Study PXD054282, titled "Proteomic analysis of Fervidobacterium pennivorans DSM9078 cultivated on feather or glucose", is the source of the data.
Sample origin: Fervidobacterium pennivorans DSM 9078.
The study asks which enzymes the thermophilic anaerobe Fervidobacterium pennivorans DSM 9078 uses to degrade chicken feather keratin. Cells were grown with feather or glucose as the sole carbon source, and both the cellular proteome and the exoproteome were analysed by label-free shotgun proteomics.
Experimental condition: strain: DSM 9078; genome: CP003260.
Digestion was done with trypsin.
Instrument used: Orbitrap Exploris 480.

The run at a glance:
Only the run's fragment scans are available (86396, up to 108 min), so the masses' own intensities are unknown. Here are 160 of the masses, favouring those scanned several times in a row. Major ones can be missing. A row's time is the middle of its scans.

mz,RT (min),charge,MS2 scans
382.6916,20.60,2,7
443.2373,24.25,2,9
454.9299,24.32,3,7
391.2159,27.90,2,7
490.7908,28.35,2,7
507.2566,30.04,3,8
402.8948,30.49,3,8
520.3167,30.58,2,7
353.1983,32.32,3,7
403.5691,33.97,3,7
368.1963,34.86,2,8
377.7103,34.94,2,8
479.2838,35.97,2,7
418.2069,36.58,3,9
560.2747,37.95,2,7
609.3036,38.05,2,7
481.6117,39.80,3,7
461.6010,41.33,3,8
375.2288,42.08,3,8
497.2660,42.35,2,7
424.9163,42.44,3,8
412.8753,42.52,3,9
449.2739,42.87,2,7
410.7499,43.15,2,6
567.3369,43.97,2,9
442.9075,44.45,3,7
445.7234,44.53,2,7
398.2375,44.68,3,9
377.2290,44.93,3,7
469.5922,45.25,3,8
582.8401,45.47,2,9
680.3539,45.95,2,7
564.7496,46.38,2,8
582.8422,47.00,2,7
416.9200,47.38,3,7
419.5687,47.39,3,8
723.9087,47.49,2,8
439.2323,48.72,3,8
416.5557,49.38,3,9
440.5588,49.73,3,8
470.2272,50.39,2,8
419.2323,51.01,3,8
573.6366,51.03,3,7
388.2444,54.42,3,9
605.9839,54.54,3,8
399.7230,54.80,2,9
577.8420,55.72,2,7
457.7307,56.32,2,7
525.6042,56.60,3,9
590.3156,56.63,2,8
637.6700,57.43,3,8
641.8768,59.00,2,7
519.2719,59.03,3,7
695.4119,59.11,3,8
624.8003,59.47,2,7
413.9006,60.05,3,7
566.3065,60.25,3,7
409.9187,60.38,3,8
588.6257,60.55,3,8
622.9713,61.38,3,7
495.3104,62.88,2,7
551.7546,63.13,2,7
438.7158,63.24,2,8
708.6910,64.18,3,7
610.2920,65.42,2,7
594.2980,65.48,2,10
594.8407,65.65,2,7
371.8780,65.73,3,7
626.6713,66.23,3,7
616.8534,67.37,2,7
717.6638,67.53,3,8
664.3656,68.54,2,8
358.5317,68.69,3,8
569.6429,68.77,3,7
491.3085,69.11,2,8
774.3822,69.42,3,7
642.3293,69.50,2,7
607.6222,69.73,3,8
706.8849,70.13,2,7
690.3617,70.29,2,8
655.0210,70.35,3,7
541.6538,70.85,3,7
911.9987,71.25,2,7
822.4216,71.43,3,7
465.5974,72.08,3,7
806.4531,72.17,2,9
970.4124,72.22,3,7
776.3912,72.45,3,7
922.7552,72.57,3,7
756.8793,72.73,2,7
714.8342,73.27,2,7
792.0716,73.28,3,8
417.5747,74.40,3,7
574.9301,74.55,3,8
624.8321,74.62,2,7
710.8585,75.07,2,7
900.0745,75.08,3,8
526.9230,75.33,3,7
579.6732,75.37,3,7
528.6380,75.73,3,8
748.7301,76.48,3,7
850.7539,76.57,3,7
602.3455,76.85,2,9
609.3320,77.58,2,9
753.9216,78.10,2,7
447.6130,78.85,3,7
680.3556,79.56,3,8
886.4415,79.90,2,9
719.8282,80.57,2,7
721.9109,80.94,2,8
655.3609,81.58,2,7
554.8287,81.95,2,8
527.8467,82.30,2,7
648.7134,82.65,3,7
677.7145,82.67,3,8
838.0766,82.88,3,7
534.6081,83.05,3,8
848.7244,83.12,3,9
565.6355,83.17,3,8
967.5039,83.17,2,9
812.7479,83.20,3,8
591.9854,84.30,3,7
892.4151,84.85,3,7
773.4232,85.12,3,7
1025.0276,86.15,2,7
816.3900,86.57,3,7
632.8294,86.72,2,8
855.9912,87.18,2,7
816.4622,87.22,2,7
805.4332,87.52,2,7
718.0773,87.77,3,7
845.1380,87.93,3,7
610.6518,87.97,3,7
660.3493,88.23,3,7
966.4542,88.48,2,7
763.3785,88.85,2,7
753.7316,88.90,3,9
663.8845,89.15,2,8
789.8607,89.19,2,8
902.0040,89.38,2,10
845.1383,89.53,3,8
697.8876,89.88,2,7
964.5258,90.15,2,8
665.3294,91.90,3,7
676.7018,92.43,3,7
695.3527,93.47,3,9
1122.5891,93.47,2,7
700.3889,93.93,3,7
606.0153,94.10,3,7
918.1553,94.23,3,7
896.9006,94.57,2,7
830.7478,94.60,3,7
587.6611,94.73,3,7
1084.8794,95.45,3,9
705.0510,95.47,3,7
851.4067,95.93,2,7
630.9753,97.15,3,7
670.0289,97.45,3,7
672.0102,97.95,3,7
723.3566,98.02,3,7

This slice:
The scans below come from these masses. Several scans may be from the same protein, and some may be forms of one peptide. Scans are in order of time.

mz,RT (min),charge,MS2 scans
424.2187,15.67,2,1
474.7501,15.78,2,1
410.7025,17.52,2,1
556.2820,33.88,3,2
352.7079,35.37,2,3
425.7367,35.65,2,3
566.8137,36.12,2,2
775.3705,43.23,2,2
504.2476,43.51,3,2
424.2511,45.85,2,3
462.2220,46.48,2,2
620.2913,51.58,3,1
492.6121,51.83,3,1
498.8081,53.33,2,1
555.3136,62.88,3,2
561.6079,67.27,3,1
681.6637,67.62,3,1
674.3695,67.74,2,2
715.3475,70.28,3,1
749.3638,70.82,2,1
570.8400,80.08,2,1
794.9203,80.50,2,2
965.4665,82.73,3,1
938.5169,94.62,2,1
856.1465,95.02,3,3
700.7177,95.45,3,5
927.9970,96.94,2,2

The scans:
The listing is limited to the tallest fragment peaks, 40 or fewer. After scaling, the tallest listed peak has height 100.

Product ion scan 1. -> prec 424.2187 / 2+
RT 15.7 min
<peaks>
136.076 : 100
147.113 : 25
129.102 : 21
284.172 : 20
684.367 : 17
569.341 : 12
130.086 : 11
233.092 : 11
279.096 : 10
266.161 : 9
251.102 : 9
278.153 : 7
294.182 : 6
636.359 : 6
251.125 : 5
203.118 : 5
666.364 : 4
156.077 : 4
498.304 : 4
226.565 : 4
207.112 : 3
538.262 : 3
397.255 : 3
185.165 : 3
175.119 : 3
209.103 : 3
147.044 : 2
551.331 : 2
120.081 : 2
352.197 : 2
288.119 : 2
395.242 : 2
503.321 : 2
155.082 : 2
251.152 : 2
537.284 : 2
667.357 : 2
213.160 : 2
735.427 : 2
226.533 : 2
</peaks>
Ions assigned:
mz,ion
147.113,y1
284.172,y2
397.255,y3
498.304,y4
569.341,y5
684.367,y6
279.096,b2
129.102,y1-18
130.086,y1-17
266.161,y2-18
551.331,y5-18
666.364,y6-18
251.102,a2
251.152,internal IH
288.119,internal DAT
352.197,internal TIH
136.076,immonium Y
Suggested sequence: YDATIHK [confident]
From: AICAR transformylase/IMP cyclohydrolase PurH (Ferpe_1480, H9UDF6)

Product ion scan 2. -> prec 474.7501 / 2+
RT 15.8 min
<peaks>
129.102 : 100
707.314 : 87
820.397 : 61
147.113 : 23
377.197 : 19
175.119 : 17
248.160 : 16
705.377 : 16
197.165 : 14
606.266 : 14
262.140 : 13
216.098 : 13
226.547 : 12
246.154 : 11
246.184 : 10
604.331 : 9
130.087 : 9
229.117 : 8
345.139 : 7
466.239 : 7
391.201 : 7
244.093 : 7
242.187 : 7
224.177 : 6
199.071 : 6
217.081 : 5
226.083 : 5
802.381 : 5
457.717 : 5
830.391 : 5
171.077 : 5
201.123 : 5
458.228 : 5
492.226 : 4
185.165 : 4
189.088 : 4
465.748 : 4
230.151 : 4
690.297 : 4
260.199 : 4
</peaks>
Ions assigned:
mz,ion
175.119,y1
246.154,y2
377.197,y3
492.226,y4
606.266,y5
707.314,y6
820.397,y7
242.187,b2
802.381,y7-18
224.177,b2-18
465.748,precursor-18^2+
466.239,precursor-17^2+
216.098,internal TN
Suggested sequence: KLTNDMAR [confident]
From: AICAR transformylase/IMP cyclohydrolase PurH (Ferpe_1480, H9UDF6)

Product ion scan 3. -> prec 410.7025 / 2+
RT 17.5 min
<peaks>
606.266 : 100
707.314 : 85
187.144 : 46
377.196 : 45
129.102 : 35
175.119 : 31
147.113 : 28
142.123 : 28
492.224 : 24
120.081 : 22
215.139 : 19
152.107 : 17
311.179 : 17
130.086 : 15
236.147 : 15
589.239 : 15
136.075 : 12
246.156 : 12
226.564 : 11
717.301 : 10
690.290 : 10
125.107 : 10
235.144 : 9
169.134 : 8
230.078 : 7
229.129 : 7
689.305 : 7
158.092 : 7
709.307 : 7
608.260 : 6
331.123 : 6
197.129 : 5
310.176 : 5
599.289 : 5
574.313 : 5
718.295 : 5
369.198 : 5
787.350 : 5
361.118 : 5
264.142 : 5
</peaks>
Relative to scan 2, the neutral mass is about 128.10 Da lighter. Shared peaks include scan 2's y1, y2, y3, y4, y5 and y6.
Ions assigned:
mz,ion
175.119,y1
246.156,y2
377.196,y3
492.224,y4
606.266,y5
707.314,y6
215.139,b2
158.092,y1-17
229.129,y2-17
589.239,y5-17
689.305,y6-18
690.290,y6-17
197.129,b2-18
187.144,a2
230.078,internal ND
331.123,internal TND
361.118,internal NDM
Suggested sequence: LTNDMAR [confident]
From: AICAR transformylase/IMP cyclohydrolase PurH (Ferpe_1480, H9UDF6)

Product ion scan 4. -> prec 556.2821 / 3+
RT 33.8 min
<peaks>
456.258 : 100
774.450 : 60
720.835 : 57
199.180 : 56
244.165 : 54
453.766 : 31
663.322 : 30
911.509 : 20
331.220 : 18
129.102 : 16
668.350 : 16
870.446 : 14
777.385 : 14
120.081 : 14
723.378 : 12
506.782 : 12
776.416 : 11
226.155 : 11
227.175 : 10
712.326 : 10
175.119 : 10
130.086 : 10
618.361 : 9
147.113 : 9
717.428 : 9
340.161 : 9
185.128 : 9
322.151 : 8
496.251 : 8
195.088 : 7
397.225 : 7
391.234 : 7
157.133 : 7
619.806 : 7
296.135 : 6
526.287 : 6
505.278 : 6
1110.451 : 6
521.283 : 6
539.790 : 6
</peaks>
Ions assigned:
mz,ion
175.119,y1
331.220,y2
397.225,y6^2+
453.766,y7^2+
539.790,y9^2+
619.806,y10^2+
663.322,y11^2+
720.835,y12^2+
777.385,y13^2+
227.175,b2
776.416,y6-17
712.326,y12-17^2+
199.180,a2
Suggested sequence: LIDSC[Carbamidomethyl]GDIPLHDRR [confident]
From: AICAR transformylase/IMP cyclohydrolase PurH (Ferpe_1480, H9UDF6)

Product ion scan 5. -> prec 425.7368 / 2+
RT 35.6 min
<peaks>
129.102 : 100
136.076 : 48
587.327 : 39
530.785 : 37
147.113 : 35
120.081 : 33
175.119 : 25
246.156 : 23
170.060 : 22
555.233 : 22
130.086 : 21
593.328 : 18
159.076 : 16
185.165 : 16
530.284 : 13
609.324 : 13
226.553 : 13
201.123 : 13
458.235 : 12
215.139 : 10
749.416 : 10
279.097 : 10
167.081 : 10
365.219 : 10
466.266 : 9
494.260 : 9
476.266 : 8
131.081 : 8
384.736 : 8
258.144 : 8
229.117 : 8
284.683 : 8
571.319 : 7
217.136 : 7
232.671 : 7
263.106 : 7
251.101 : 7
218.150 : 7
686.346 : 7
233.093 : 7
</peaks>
Ions assigned:
mz,ion
147.113,y1
218.150,y2
365.219,y3
494.260,y4
593.328,y5
749.416,y7
159.076,b2
258.144,b3
129.102,y1-18
130.086,y1-17
201.123,y2-17
686.346,b7-18
131.081,a2
120.081,immonium F
Suggested sequence: TGVVEFAK [confident]
From: AICAR transformylase/IMP cyclohydrolase PurH (Ferpe_1480, H9UDF6)

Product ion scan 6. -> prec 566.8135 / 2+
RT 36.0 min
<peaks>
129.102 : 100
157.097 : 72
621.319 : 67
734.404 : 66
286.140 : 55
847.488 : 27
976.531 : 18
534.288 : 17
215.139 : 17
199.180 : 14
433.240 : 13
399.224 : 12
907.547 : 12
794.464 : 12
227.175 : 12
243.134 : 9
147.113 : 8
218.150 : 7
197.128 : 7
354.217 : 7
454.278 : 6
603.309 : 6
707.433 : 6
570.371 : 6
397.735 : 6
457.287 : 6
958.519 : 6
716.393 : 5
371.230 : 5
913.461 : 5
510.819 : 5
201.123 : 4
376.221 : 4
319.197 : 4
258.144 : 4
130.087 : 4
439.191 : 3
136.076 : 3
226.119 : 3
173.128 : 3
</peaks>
Ions assigned:
mz,ion
147.113,y1
218.150,y2
319.197,y3
376.221,y4
433.240,y5
534.288,y6
621.319,y7
734.404,y8
847.488,y9
976.531,y10
157.097,b2
286.140,b3
399.224,b4
130.087,y1-17
201.123,y2-17
603.309,y7-18
716.393,y8-18
958.519,y10-18
129.102,a2
258.144,a3
371.230,a4
199.180,internal II-28
215.139,internal EI-28
227.175,internal II
243.134,internal EI
Suggested sequence: GVEIISTGGTAK [confident]
From: AICAR transformylase/IMP cyclohydrolase PurH (Ferpe_1480, H9UDF6)

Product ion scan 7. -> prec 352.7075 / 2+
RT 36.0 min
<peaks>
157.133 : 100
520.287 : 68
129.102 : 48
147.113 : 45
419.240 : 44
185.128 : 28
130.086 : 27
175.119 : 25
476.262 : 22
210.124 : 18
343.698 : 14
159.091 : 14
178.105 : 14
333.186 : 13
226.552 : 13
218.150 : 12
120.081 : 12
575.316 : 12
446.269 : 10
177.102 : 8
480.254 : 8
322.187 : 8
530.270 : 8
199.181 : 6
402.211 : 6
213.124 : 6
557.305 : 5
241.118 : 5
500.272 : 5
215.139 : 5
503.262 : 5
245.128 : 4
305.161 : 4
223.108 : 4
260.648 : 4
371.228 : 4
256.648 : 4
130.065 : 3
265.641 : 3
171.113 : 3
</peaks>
Ions assigned: no ion series assigned
Suggested sequence: not identified

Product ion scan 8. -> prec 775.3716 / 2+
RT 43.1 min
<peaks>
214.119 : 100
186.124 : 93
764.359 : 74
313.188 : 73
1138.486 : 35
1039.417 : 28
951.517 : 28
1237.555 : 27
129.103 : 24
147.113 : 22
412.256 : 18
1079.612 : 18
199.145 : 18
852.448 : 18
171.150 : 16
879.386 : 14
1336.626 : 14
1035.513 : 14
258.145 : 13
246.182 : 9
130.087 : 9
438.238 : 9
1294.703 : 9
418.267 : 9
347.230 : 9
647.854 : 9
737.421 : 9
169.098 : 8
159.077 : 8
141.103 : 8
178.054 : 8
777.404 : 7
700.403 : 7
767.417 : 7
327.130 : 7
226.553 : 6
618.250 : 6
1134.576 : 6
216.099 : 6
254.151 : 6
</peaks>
Ions assigned:
mz,ion
147.113,y1
438.238,y3
764.359,y6
879.386,y7
1039.417,y8
1138.486,y9
1237.555,y10
1336.626,y11
214.119,b2
313.188,b3
412.256,b4
129.103,y1-18
130.087,y1-17
258.145,y2-17
186.124,a2
171.150,internal VV-28
199.145,internal VV
327.130,internal DPN
618.250,internal PNDYQ
Suggested sequence: NVVVVC[Carbamidomethyl]DPNDYQK [confident]
From: AICAR transformylase/IMP cyclohydrolase PurH (Ferpe_1480, H9UDF6)

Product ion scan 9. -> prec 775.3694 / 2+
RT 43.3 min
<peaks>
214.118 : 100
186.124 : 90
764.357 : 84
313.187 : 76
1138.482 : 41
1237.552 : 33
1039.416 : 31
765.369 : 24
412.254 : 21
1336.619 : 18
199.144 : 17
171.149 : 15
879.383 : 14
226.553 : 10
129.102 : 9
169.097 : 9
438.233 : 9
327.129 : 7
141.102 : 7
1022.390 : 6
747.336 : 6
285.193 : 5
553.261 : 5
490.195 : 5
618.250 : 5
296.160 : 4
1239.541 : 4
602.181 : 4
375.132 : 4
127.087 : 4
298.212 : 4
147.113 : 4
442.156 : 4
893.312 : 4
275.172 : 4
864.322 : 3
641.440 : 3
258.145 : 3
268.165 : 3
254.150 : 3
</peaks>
Same precursor as scan 8 and at about the same time. Recurring here: that scan's y1, y3, y6, y7, y8, y9, y10 and y11.
Ions assigned:
mz,ion
147.113,y1
275.172,y2
438.233,y3
553.261,y4
764.357,y6
879.383,y7
1039.416,y8
1138.482,y9
1237.552,y10
1336.619,y11
214.118,b2
313.187,b3
412.254,b4
129.102,y1-18
258.145,y2-17
747.336,y6-17
1022.390,y8-17
296.160,b3-17
186.124,a2
285.193,a3
171.149,internal VV-28
199.144,internal VV
298.212,internal VVV
327.129,internal DPN
375.132,internal VC[Carbamidomethyl]D
442.156,internal DPND
490.195,internal PNDY
618.250,internal PNDYQ
Suggested sequence: NVVVVC[Carbamidomethyl]DPNDYQK [confident]
From: AICAR transformylase/IMP cyclohydrolase PurH (Ferpe_1480, H9UDF6)

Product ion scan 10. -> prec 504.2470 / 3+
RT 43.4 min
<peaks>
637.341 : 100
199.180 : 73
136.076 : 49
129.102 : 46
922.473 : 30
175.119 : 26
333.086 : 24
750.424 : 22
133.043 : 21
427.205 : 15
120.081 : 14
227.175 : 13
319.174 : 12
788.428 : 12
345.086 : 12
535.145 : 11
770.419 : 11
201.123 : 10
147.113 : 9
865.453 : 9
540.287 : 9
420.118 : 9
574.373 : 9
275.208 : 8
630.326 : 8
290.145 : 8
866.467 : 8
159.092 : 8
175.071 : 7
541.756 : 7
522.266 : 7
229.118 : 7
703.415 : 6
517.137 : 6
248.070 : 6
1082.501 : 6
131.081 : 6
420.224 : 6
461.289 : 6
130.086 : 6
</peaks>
Against scan 4, this peptide measures about 156.11 Da lighter. Recurring here: that scan's b2 and y1. Shifted by that mass, divided by the ion's charge: that scan's y6^2+ to 319.174 (y5^2+ here), y10^2+ to 541.756 (y9^2+ here).
Ions assigned:
mz,ion
175.119,y1
290.145,y2
427.205,y3
540.287,y4
637.341,y5
319.174,y5^2+
750.424,y6
865.453,y7
922.473,y8
1082.501,y9
541.756,y9^2+
227.175,b2
199.180,a2
201.123,internal ID-28
229.118,internal ID
248.070,internal SC[Carbamidomethyl]
333.086,internal C[Carbamidomethyl]GD
420.118,internal DSC[Carbamidomethyl]G
461.289,internal IPLH
133.043,immonium C(cam)
Suggested sequence: LIDSC[Carbamidomethyl]GDIPLHDR [confident]
From: AICAR transformylase/IMP cyclohydrolase PurH (Ferpe_1480, H9UDF6)

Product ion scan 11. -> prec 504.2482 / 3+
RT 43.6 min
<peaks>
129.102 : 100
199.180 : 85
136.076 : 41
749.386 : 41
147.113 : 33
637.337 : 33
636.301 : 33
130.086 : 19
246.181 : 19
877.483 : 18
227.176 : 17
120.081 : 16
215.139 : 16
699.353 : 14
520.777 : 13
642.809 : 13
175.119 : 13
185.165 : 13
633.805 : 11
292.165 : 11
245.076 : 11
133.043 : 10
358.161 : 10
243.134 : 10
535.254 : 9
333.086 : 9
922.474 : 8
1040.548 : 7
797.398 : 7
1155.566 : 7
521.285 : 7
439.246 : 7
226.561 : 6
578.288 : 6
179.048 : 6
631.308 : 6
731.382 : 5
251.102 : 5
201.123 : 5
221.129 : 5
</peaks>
Same precursor as scan 10 and at about the same time. Shared peaks include that scan's b2, y1, y5 and y8.
Ions assigned:
mz,ion
175.119,y1
637.337,y5
922.474,y8
227.176,b2
199.180,a2
333.086,internal C[Carbamidomethyl]GD
133.043,immonium C(cam)
Suggested sequence: LIDSC[Carbamidomethyl]GDIPLHDR [probable]
From: AICAR transformylase/IMP cyclohydrolase PurH (Ferpe_1480, H9UDF6)
Likely co-fragmented peptide: IIEDYKITC[Carbamidomethyl]EVK/3 at m/z 504.27, with y1 147.113, y2 246.181, y4 535.254, y5 636.301, y6 749.386, y7 877.483, y8 1040.548, y9 1155.566

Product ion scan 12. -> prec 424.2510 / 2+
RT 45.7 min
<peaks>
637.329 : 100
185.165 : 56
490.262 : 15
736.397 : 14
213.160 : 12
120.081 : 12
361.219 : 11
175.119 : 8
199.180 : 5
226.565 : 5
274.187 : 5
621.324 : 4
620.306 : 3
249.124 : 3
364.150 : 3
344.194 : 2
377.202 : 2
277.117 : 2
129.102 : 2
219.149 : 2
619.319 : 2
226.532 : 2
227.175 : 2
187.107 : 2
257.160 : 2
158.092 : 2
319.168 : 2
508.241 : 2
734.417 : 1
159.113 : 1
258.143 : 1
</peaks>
Ions assigned:
mz,ion
377.202,y3
508.241,y4
621.324,y5
734.417,y6
227.175,b2
129.102,y1-18
258.143,y2-18
199.180,a2
Suggested sequence: LLIMTEK [probable]
From: AICAR transformylase/IMP cyclohydrolase PurH (Ferpe_1480, H9UDF6)

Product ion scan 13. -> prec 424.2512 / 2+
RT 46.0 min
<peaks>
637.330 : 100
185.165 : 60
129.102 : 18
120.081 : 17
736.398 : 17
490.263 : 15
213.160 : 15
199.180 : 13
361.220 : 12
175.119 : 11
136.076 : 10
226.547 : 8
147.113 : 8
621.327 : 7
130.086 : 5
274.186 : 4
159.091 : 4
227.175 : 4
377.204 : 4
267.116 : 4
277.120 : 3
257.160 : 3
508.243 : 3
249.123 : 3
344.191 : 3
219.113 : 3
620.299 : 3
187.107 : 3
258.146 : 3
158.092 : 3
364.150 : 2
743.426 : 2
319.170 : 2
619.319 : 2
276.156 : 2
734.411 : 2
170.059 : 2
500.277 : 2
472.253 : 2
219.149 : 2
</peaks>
Same precursor as scan 12 and at about the same time. Recurring here: scan 12's b2, y3, y4, y5 and y6.
Ions assigned:
mz,ion
147.113,y1
276.156,y2
377.204,y3
508.243,y4
621.327,y5
734.411,y6
227.175,b2
129.102,y1-18
130.086,y1-17
258.146,y2-18
199.180,a2
Suggested sequence: LLIMTEK [probable]
From: AICAR transformylase/IMP cyclohydrolase PurH (Ferpe_1480, H9UDF6)

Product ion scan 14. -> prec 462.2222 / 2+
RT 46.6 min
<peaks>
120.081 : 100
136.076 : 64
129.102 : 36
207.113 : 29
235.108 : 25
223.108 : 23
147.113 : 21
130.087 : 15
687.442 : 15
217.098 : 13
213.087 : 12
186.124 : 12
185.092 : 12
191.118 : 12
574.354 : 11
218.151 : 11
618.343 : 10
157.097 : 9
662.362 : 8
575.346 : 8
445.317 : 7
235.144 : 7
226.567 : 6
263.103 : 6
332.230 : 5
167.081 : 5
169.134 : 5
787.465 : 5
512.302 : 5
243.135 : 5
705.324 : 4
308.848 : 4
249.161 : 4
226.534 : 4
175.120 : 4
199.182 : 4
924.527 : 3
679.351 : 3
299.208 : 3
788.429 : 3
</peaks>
Ions assigned:
mz,ion
147.113,y1
705.324,y5
129.102,y1-18
130.087,y1-17
191.118,a2
120.081,immonium F
136.076,immonium Y
Suggested sequence: AFYYTMK [likely]
From: AICAR transformylase/IMP cyclohydrolase PurH (Ferpe_1480, H9UDF6), if the peptide is right

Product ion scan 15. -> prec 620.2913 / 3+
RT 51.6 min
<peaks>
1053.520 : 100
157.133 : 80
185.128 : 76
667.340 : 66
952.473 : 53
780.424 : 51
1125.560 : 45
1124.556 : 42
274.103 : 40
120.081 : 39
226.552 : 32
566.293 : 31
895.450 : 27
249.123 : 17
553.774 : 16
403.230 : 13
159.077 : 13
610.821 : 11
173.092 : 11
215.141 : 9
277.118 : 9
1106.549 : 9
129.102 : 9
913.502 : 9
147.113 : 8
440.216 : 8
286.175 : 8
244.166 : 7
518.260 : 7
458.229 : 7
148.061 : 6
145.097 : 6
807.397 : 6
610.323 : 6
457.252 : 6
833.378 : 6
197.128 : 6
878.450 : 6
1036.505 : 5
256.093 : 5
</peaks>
Ions assigned: no ion series assigned
Suggested sequence: no reliable match

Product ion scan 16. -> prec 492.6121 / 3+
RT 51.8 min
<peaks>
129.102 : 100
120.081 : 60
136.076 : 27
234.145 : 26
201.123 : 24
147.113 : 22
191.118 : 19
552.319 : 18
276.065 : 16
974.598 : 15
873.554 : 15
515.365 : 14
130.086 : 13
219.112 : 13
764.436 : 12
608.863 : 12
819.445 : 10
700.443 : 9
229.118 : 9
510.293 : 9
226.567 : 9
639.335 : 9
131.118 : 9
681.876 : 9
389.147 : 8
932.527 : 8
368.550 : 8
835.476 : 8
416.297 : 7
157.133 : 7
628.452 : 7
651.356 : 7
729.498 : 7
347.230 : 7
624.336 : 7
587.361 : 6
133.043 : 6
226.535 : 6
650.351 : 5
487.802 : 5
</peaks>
Ions assigned:
mz,ion
147.113,y1
416.297,y3
515.365,y4
628.452,y5
729.498,y6
873.554,y8
974.598,y9
487.802,y9^2+
681.876,y12^2+
389.147,b3
129.102,y1-18
130.086,y1-17
133.043,immonium C(cam)
Suggested sequence: IC[Carbamidomethyl]DLTGSTLVLRK [confident]
From: AICAR transformylase/IMP cyclohydrolase PurH (Ferpe_1480, H9UDF6)

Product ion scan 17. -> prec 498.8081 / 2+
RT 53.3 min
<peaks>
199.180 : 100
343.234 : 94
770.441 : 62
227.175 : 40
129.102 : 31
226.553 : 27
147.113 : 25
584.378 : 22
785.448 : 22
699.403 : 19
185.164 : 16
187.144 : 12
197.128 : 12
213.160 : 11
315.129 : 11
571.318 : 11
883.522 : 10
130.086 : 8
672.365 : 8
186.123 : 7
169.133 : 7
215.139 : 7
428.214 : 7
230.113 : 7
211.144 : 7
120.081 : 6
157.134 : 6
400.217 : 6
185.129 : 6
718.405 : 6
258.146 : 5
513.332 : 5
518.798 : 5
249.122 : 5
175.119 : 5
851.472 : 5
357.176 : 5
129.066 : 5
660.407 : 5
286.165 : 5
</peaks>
Ions assigned:
mz,ion
147.113,y1
343.234,y3
584.378,y6
699.403,y7
770.441,y8
883.522,y9
227.175,b2
129.102,y1-18
130.086,y1-17
199.180,a2
129.066,internal AG
157.134,internal LA-28
169.133,internal PV-28
185.129,internal LA
197.128,internal PV
211.144,internal IP
315.129,internal ADAG
357.176,internal DAGI
Suggested sequence: LLADAGIPVK [confident]
From: AICAR transformylase/IMP cyclohydrolase PurH (Ferpe_1480, H9UDF6)

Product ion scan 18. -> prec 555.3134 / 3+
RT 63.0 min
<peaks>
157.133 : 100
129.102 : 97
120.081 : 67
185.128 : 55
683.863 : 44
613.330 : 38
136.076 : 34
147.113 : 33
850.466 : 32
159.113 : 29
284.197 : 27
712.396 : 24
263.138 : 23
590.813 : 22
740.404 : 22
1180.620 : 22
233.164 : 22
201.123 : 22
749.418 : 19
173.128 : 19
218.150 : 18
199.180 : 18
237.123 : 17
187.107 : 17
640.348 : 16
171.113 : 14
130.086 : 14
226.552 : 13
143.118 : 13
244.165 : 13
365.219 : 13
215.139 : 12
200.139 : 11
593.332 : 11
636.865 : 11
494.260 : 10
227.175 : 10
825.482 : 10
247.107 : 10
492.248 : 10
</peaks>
Against scan 5, this peptide measures about 813.46 Da heavier. Recurring here: that scan's y1, y2, y3, y4, y5 and y7.
Ions assigned:
mz,ion
147.113,y1
218.150,y2
365.219,y3
494.260,y4
593.332,y5
749.418,y7
850.466,y8
1180.620,y11
590.813,y11^2+
640.348,y12^2+
683.863,y13^2+
740.404,y14^2+
185.128,b2
129.102,y1-18
130.086,y1-17
200.139,y2-18
201.123,y2-17
157.133,a2
159.113,internal SV-28
187.107,internal SV
199.180,internal LI-28
227.175,internal LI
120.081,immonium F
Suggested sequence: ALISVSDKTGVVEFAK [confident]
From: AICAR transformylase/IMP cyclohydrolase PurH (Ferpe_1480, H9UDF6)
Likely co-fragmented peptide: GILLVGPPGTGK/2 at m/z 554.84, with b2 171.113, b3 284.197, y7 613.330, y8 712.396, y9 825.482

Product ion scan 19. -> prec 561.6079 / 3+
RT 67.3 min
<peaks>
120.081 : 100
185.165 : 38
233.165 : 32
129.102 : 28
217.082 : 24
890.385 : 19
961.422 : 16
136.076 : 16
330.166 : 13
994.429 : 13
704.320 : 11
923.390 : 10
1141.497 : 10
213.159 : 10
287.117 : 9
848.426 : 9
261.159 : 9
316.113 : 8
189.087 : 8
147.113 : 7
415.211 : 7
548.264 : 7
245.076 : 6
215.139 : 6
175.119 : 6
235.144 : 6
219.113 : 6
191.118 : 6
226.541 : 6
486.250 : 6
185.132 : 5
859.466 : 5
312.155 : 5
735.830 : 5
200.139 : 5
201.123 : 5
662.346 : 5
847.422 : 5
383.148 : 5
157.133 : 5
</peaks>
Ions assigned:
mz,ion
287.117,y2
923.390,y7
994.429,y8
1141.497,y9
735.830,y12^2+
213.159,b2
185.165,a2
189.087,internal SE-28
191.118,internal FA-28
201.123,internal LS
217.082,internal SE
219.113,internal FA
233.165,internal LF-28
261.159,internal LF
312.155,internal LSE-18
330.166,internal LSE
120.081,immonium F
136.076,immonium Y
Suggested sequence: VLSELFASEKYEHM [probable]
From: AICAR transformylase/IMP cyclohydrolase PurH (Ferpe_1480, H9UDF6)

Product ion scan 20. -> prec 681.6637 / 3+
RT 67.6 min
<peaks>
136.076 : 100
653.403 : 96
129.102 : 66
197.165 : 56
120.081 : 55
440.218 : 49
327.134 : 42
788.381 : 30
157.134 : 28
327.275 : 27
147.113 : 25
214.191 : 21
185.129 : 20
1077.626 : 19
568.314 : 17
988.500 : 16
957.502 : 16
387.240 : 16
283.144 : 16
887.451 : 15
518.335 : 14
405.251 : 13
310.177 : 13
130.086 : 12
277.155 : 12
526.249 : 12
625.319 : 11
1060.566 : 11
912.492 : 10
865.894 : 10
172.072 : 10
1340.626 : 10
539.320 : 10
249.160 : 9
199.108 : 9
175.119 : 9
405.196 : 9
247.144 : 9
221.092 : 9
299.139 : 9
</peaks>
Ions assigned:
mz,ion
147.113,y1
1340.626,y11
185.129,b2
129.102,y1-18
130.086,y1-17
157.134,a2
120.081,immonium F
136.076,immonium Y
Suggested sequence: IAFEEIEDEEYAKDTLK [possible]
From: AICAR transformylase/IMP cyclohydrolase PurH (Ferpe_1480, H9UDF6), if the peptide is right

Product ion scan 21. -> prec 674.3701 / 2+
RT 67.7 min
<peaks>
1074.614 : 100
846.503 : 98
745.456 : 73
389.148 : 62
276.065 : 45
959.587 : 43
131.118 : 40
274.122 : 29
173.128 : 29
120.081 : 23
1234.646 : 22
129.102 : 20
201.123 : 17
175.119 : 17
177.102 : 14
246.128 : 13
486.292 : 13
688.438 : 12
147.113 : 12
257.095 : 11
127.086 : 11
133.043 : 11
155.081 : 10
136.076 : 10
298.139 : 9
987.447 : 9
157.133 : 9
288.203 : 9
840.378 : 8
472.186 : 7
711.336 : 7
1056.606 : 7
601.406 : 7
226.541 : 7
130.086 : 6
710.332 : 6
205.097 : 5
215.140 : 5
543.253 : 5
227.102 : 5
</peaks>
Against scan 16, this peptide measures about 128.09 Da lighter. Recurring here: that scan's b3. Shifted by that mass: that scan's y3 to 288.203 (y2 here), y6 to 601.406 (y5 here), y8 to 745.456 (y7 here), y9 to 846.503 (y8 here).
Ions assigned:
mz,ion
175.119,y1
288.203,y2
601.406,y5
688.438,y6
745.456,y7
846.503,y8
959.587,y9
1074.614,y10
1234.646,y11
274.122,b2
389.148,b3
1056.606,y10-18
246.128,a2
215.140,internal LT
276.065,internal C[Carbamidomethyl]D
133.043,immonium C(cam)
Suggested sequence: IC[Carbamidomethyl]DLTGSTLVLR [confident]
From: AICAR transformylase/IMP cyclohydrolase PurH (Ferpe_1480, H9UDF6)

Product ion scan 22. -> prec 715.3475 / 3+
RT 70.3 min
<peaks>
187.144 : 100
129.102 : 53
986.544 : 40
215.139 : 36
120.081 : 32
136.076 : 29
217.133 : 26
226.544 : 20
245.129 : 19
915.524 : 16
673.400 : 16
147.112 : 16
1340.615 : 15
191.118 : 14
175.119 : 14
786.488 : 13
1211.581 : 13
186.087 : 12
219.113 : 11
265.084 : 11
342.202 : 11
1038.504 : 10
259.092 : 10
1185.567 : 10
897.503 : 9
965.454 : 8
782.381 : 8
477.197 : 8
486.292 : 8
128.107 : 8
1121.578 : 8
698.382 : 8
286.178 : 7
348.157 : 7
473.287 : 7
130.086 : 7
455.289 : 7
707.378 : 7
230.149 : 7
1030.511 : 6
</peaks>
Ions assigned:
mz,ion
147.112,y1
1211.581,y10
1340.615,y11
965.454,y16^2+
215.139,b2
286.178,b3
129.102,y1-18
130.086,y1-17
187.144,a2
348.157,internal AFE
477.197,internal AFEE
120.081,immonium F
136.076,immonium Y
Suggested sequence: TIAFEEIEDEEYAKDTLK [probable]
From: AICAR transformylase/IMP cyclohydrolase PurH (Ferpe_1480, H9UDF6)

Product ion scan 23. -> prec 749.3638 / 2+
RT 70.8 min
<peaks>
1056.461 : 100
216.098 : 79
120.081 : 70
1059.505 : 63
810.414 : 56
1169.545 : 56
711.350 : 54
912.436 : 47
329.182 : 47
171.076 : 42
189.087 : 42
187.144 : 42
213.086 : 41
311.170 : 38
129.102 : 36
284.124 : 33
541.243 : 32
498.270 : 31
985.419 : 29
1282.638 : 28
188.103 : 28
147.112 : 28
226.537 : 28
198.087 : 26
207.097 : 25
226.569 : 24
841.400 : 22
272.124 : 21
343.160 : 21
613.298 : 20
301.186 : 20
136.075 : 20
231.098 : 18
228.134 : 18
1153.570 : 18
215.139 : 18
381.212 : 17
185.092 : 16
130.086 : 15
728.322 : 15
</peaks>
Ions assigned:
mz,ion
147.112,y1
498.270,y4
613.298,y5
728.322,y6
985.419,y8
1056.461,y9
1169.545,y10
1282.638,y11
216.098,b2
329.182,b3
129.102,y1-18
130.086,y1-17
198.087,b2-18
311.170,b3-18
188.103,a2
301.186,a3
187.144,internal TL-28
215.139,internal TL
120.081,immonium F
Suggested sequence: NTLIAEQDDGFFK [confident]
From: AICAR transformylase/IMP cyclohydrolase PurH (Ferpe_1480, H9UDF6)

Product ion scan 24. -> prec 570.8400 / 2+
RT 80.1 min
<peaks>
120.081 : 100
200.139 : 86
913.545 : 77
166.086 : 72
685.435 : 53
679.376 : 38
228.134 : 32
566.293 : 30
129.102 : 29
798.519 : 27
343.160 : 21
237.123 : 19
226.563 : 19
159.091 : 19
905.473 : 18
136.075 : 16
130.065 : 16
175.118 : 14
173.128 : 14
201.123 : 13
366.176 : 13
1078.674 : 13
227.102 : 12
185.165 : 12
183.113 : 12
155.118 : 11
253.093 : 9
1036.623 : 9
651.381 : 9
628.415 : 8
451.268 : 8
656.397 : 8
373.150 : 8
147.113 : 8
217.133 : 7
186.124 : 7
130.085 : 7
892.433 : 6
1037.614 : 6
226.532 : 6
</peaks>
Ions assigned:
mz,ion
175.118,y1
628.415,y6
685.435,y7
798.519,y8
913.545,y9
228.134,b2
343.160,b3
200.139,a2
Suggested sequence: NIDIGGVALLR [confident]
From: AICAR transformylase/IMP cyclohydrolase PurH (Ferpe_1480, H9UDF6)

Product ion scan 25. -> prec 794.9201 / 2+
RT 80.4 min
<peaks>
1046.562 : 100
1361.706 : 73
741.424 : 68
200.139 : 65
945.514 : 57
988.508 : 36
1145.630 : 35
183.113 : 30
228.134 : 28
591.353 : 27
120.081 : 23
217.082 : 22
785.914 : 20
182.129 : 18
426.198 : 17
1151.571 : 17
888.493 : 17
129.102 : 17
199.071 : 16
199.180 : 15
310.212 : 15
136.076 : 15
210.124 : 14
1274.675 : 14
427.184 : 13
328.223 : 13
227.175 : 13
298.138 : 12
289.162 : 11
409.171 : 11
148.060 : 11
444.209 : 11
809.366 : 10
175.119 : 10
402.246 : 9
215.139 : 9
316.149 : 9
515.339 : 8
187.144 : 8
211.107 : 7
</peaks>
Ions assigned:
mz,ion
175.119,y1
289.162,y3
402.246,y4
741.424,y7
888.493,y8
945.514,y9
1046.562,y10
1145.630,y11
1274.675,y12
1361.706,y13
228.134,b2
444.209,b4
210.124,b2-18
211.107,b2-17
298.138,b3-17
426.198,b4-18
427.184,b4-17
200.139,a2
785.914,precursor-18^2+
199.071,internal SE-18
199.180,internal IL-28
217.082,internal SE
227.175,internal IL
316.149,internal VSE
120.081,immonium F
Suggested sequence: QVSEVTGFPEILGGR [confident]
From: AICAR transformylase/IMP cyclohydrolase PurH (Ferpe_1480, H9UDF6)

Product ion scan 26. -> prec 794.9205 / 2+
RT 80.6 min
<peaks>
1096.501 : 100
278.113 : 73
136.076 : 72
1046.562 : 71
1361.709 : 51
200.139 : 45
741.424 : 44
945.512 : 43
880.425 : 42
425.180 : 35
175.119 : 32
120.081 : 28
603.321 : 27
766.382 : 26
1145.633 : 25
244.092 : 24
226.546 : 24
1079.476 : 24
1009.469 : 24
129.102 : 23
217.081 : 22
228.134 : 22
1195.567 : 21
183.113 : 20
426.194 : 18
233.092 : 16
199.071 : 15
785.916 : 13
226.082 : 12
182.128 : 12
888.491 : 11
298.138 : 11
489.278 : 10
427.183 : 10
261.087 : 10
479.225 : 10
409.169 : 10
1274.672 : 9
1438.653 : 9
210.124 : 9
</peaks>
Same precursor as scan 25 and at about the same time. The peaks in common include that scan's y1, y7, y8, y9, y10, y11, y12 and y13.
Ions assigned:
mz,ion
175.119,y1
741.424,y7
888.491,y8
945.512,y9
1046.562,y10
1145.633,y11
1274.672,y12
1361.709,y13
228.134,b2
210.124,b2-18
298.138,b3-17
426.194,b4-18
427.183,b4-17
200.139,a2
785.916,precursor-18^2+
199.071,internal SE-18
217.081,internal SE
120.081,immonium F
Suggested sequence: QVSEVTGFPEILGGR [confident]
From: AICAR transformylase/IMP cyclohydrolase PurH (Ferpe_1480, H9UDF6)

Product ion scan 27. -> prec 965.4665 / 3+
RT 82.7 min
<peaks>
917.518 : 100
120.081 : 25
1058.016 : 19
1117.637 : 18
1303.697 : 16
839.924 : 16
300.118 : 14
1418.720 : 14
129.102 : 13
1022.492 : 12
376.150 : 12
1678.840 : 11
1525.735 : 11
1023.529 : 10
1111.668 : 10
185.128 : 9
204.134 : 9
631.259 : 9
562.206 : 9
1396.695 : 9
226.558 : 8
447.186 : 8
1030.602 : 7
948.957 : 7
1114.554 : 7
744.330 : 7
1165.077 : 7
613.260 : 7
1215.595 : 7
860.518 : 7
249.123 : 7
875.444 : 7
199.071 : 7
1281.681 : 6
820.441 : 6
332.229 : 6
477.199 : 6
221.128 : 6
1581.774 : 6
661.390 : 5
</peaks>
Ions assigned:
mz,ion
204.134,y2
332.229,y3
661.390,y6
860.518,y8
1281.681,y11
1396.695,y12
1525.735,y13
948.957,y16^2+
1022.492,y17^2+
1058.016,y18^2+
1114.554,y19^2+
1165.077,y20^2+
1215.595,y21^2+
129.102,y1-18
199.071,b2-18
300.118,b3-18
447.186,b4-18
477.199,internal AFEE
120.081,immonium F
Suggested sequence: ESTFTTIAFEEIEDEEYAKDTLKGK [confident]
From: AICAR transformylase/IMP cyclohydrolase PurH (Ferpe_1480, H9UDF6)

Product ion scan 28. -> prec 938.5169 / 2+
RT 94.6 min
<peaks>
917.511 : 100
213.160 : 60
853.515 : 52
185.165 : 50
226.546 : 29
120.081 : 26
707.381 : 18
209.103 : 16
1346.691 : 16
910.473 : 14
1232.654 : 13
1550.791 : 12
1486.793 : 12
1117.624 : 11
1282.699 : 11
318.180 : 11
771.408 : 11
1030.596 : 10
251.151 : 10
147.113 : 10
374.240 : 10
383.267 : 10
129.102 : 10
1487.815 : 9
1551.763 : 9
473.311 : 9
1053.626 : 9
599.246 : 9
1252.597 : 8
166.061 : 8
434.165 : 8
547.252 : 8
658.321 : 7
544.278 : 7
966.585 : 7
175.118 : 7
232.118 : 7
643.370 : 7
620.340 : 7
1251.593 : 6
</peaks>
Ions assigned:
mz,ion
147.113,y1
374.240,y3
473.311,y4
620.340,y5
707.381,y6
917.511,y8
1030.596,y9
1117.624,y10
1232.654,y11
1346.691,y12
1550.791,y14
213.160,b2
383.267,b4
129.102,y1-18
853.515,y8-64
1053.626,y10-64
1282.699,y12-64
1486.793,y14-64
185.165,a2
318.180,internal IGF
434.165,internal GFND
544.278,internal PLSM[Oxidation]V
658.321,internal PLSM[Oxidation]VN
120.081,immonium F
Suggested sequence: LVIGFNDSLPLSM[Oxidation]VNLK [confident]
From: AICAR transformylase/IMP cyclohydrolase PurH (Ferpe_1480, H9UDF6)

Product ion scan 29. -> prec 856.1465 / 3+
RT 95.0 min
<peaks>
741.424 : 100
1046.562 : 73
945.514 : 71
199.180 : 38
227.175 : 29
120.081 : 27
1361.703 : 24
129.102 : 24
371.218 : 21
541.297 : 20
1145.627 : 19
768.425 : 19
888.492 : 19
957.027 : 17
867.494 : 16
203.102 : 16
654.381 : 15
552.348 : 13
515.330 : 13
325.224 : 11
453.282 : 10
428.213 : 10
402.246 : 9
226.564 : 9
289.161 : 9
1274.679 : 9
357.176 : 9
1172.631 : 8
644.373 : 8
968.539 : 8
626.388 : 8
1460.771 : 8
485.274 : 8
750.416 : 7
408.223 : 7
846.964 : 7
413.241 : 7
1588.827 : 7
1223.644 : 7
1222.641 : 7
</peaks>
Compared with scan 26, this peptide measures about 977.59 Da heavier. Shared peaks include scan 26's y7, y8, y9, y10, y11, y12 and y13.
Ions assigned:
mz,ion
289.161,y3
402.246,y4
515.330,y5
644.373,y6
741.424,y7
371.218,y7^2+
888.492,y8
945.514,y9
1046.562,y10
1145.627,y11
1274.679,y12
1361.703,y13
1460.771,y14
1588.827,y15
957.027,y18^2+
227.175,b2
413.241,b4
541.297,b6
654.381,b7
199.180,a2
626.388,a7
325.224,internal PVK
357.176,internal DAGI
453.282,internal PVKQ
552.348,internal PVKQV
120.081,immonium F
Suggested sequence: LLADAGIPVKQVSEVTGFPEILGGR [confident]
From: AICAR transformylase/IMP cyclohydrolase PurH (Ferpe_1480, H9UDF6)

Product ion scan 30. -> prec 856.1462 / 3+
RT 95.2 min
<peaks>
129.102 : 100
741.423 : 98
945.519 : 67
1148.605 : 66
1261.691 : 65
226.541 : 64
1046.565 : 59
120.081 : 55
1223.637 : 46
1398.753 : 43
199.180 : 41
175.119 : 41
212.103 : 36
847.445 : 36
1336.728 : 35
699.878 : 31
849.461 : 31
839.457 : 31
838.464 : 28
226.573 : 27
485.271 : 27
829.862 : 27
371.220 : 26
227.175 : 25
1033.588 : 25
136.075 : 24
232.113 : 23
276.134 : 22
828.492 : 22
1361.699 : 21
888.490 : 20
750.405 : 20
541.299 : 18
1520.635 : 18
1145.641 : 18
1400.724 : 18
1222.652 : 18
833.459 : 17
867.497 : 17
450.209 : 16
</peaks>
Same precursor as scan 29 and at about the same time. The peaks in common include scan 29's b6, y7, y7^2+, y8, y9, y10, y11 and y13.
Ions assigned:
mz,ion
175.119,y1
741.423,y7
371.220,y7^2+
888.490,y8
945.519,y9
1046.565,y10
1145.641,y11
1361.699,y13
227.175,b2
541.299,b6
199.180,a2
120.081,immonium F
Suggested sequence: LLADAGIPVKQVSEVTGFPEILGGR [probable]
From: AICAR transformylase/IMP cyclohydrolase PurH (Ferpe_1480, H9UDF6)

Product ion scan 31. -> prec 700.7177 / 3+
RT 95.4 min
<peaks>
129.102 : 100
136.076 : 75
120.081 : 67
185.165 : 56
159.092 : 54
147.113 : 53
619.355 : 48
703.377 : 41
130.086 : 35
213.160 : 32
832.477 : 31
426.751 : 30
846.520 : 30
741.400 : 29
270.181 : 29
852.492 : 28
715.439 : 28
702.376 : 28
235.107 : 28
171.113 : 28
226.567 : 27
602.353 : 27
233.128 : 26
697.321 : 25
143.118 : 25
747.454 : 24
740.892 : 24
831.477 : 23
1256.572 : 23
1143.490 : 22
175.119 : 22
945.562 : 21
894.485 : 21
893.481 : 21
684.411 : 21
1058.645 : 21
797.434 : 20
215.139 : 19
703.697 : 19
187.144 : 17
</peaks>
Ions assigned: no ion series assigned
Suggested sequence: not identified

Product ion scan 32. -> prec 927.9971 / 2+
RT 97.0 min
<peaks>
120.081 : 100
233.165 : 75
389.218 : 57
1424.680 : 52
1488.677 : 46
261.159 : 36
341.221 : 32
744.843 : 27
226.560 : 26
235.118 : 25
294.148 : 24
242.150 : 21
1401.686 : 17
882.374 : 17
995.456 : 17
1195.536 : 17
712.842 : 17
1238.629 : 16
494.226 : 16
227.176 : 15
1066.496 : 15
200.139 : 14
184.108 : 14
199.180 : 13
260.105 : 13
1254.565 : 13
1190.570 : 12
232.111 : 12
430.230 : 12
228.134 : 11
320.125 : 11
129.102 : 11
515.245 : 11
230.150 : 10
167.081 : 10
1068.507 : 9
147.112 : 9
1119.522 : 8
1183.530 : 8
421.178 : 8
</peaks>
Ions assigned:
mz,ion
147.112,y1
1238.629,y11
1401.686,y12
227.176,b2
341.221,b3
129.102,y1-18
230.150,y2-18
199.180,a2
120.081,immonium F
Suggested sequence: ILNIYTNAEIDSLFTK [probable]
From: AICAR transformylase/IMP cyclohydrolase PurH (Ferpe_1480, H9UDF6)
Likely co-fragmented peptide: FLQMFGDTALGIPHADFENALAEM[Oxidation]K/3 at m/z 928.11, with b2 261.159, y2 294.148, b3 389.218, y4 494.226, y9 1068.507, y10 1183.530, y11 1254.565, y13 1488.677

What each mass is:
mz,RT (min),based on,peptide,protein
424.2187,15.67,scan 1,YDATIHK,AICAR transformylase/IMP cyclohydrolase PurH (H9UDF6)
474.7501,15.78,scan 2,KLTNDMAR,AICAR transformylase/IMP cyclohydrolase PurH (H9UDF6)
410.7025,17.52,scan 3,LTNDMAR,AICAR transformylase/IMP cyclohydrolase PurH (H9UDF6)
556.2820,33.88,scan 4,LIDSC[Carbamidomethyl]GDIPLHDRR,AICAR transformylase/IMP cyclohydrolase PurH (H9UDF6)
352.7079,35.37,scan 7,not assigned,-
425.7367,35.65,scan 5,TGVVEFAK,AICAR transformylase/IMP cyclohydrolase PurH (H9UDF6)
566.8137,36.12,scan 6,GVEIISTGGTAK,AICAR transformylase/IMP cyclohydrolase PurH (H9UDF6)
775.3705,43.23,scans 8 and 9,NVVVVC[Carbamidomethyl]DPNDYQK,AICAR transformylase/IMP cyclohydrolase PurH (H9UDF6)
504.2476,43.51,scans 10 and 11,LIDSC[Carbamidomethyl]GDIPLHDR,AICAR transformylase/IMP cyclohydrolase PurH (H9UDF6)
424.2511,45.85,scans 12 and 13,LLIMTEK,AICAR transformylase/IMP cyclohydrolase PurH (H9UDF6)
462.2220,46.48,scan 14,AFYYTMK (uncertain),"AICAR transformylase/IMP cyclohydrolase PurH (H9UDF6), if the peptide is right"
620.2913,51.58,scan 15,not assigned,-
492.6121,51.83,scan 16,IC[Carbamidomethyl]DLTGSTLVLRK,AICAR transformylase/IMP cyclohydrolase PurH (H9UDF6)
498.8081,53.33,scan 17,LLADAGIPVK,AICAR transformylase/IMP cyclohydrolase PurH (H9UDF6)
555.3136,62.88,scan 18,ALISVSDKTGVVEFAK,AICAR transformylase/IMP cyclohydrolase PurH (H9UDF6)
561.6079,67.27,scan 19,VLSELFASEKYEHM,AICAR transformylase/IMP cyclohydrolase PurH (H9UDF6)
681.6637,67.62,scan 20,IAFEEIEDEEYAKDTLK (uncertain),"AICAR transformylase/IMP cyclohydrolase PurH (H9UDF6), if the peptide is right"
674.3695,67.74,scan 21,IC[Carbamidomethyl]DLTGSTLVLR,AICAR transformylase/IMP cyclohydrolase PurH (H9UDF6)
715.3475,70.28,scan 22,TIAFEEIEDEEYAKDTLK,AICAR transformylase/IMP cyclohydrolase PurH (H9UDF6)
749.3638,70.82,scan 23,NTLIAEQDDGFFK,AICAR transformylase/IMP cyclohydrolase PurH (H9UDF6)
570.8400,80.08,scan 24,NIDIGGVALLR,AICAR transformylase/IMP cyclohydrolase PurH (H9UDF6)
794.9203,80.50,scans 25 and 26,QVSEVTGFPEILGGR,AICAR transformylase/IMP cyclohydrolase PurH (H9UDF6)
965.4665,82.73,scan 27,ESTFTTIAFEEIEDEEYAKDTLKGK,AICAR transformylase/IMP cyclohydrolase PurH (H9UDF6)
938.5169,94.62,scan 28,LVIGFNDSLPLSM[Oxidation]VNLK,AICAR transformylase/IMP cyclohydrolase PurH (H9UDF6)
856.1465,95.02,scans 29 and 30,LLADAGIPVKQVSEVTGFPEILGGR,AICAR transformylase/IMP cyclohydrolase PurH (H9UDF6)
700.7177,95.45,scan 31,not assigned,-
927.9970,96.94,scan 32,ILNIYTNAEIDSLFTK,AICAR transformylase/IMP cyclohydrolase PurH (H9UDF6)

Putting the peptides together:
- Scans 1, 2, 3, 4, 5, 6, 8, 9, 10, 11, 12, 13, 16, 17, 18, 19, 21, 22, 23, 24, 25, 26, 27, 28, 29, 30 and 32: 22 peptides of AICAR transformylase/IMP cyclohydrolase PurH (Ferpe_1480, H9UDF6). These scans cover residues 6-21, 27-63, 122-132, 140-152, 156-169, 182-202, 250-266, 272-291, 295-319, 367-379, 394-400 and 405-420 of its 432 residues. Scans 14 and 20 may belong here too.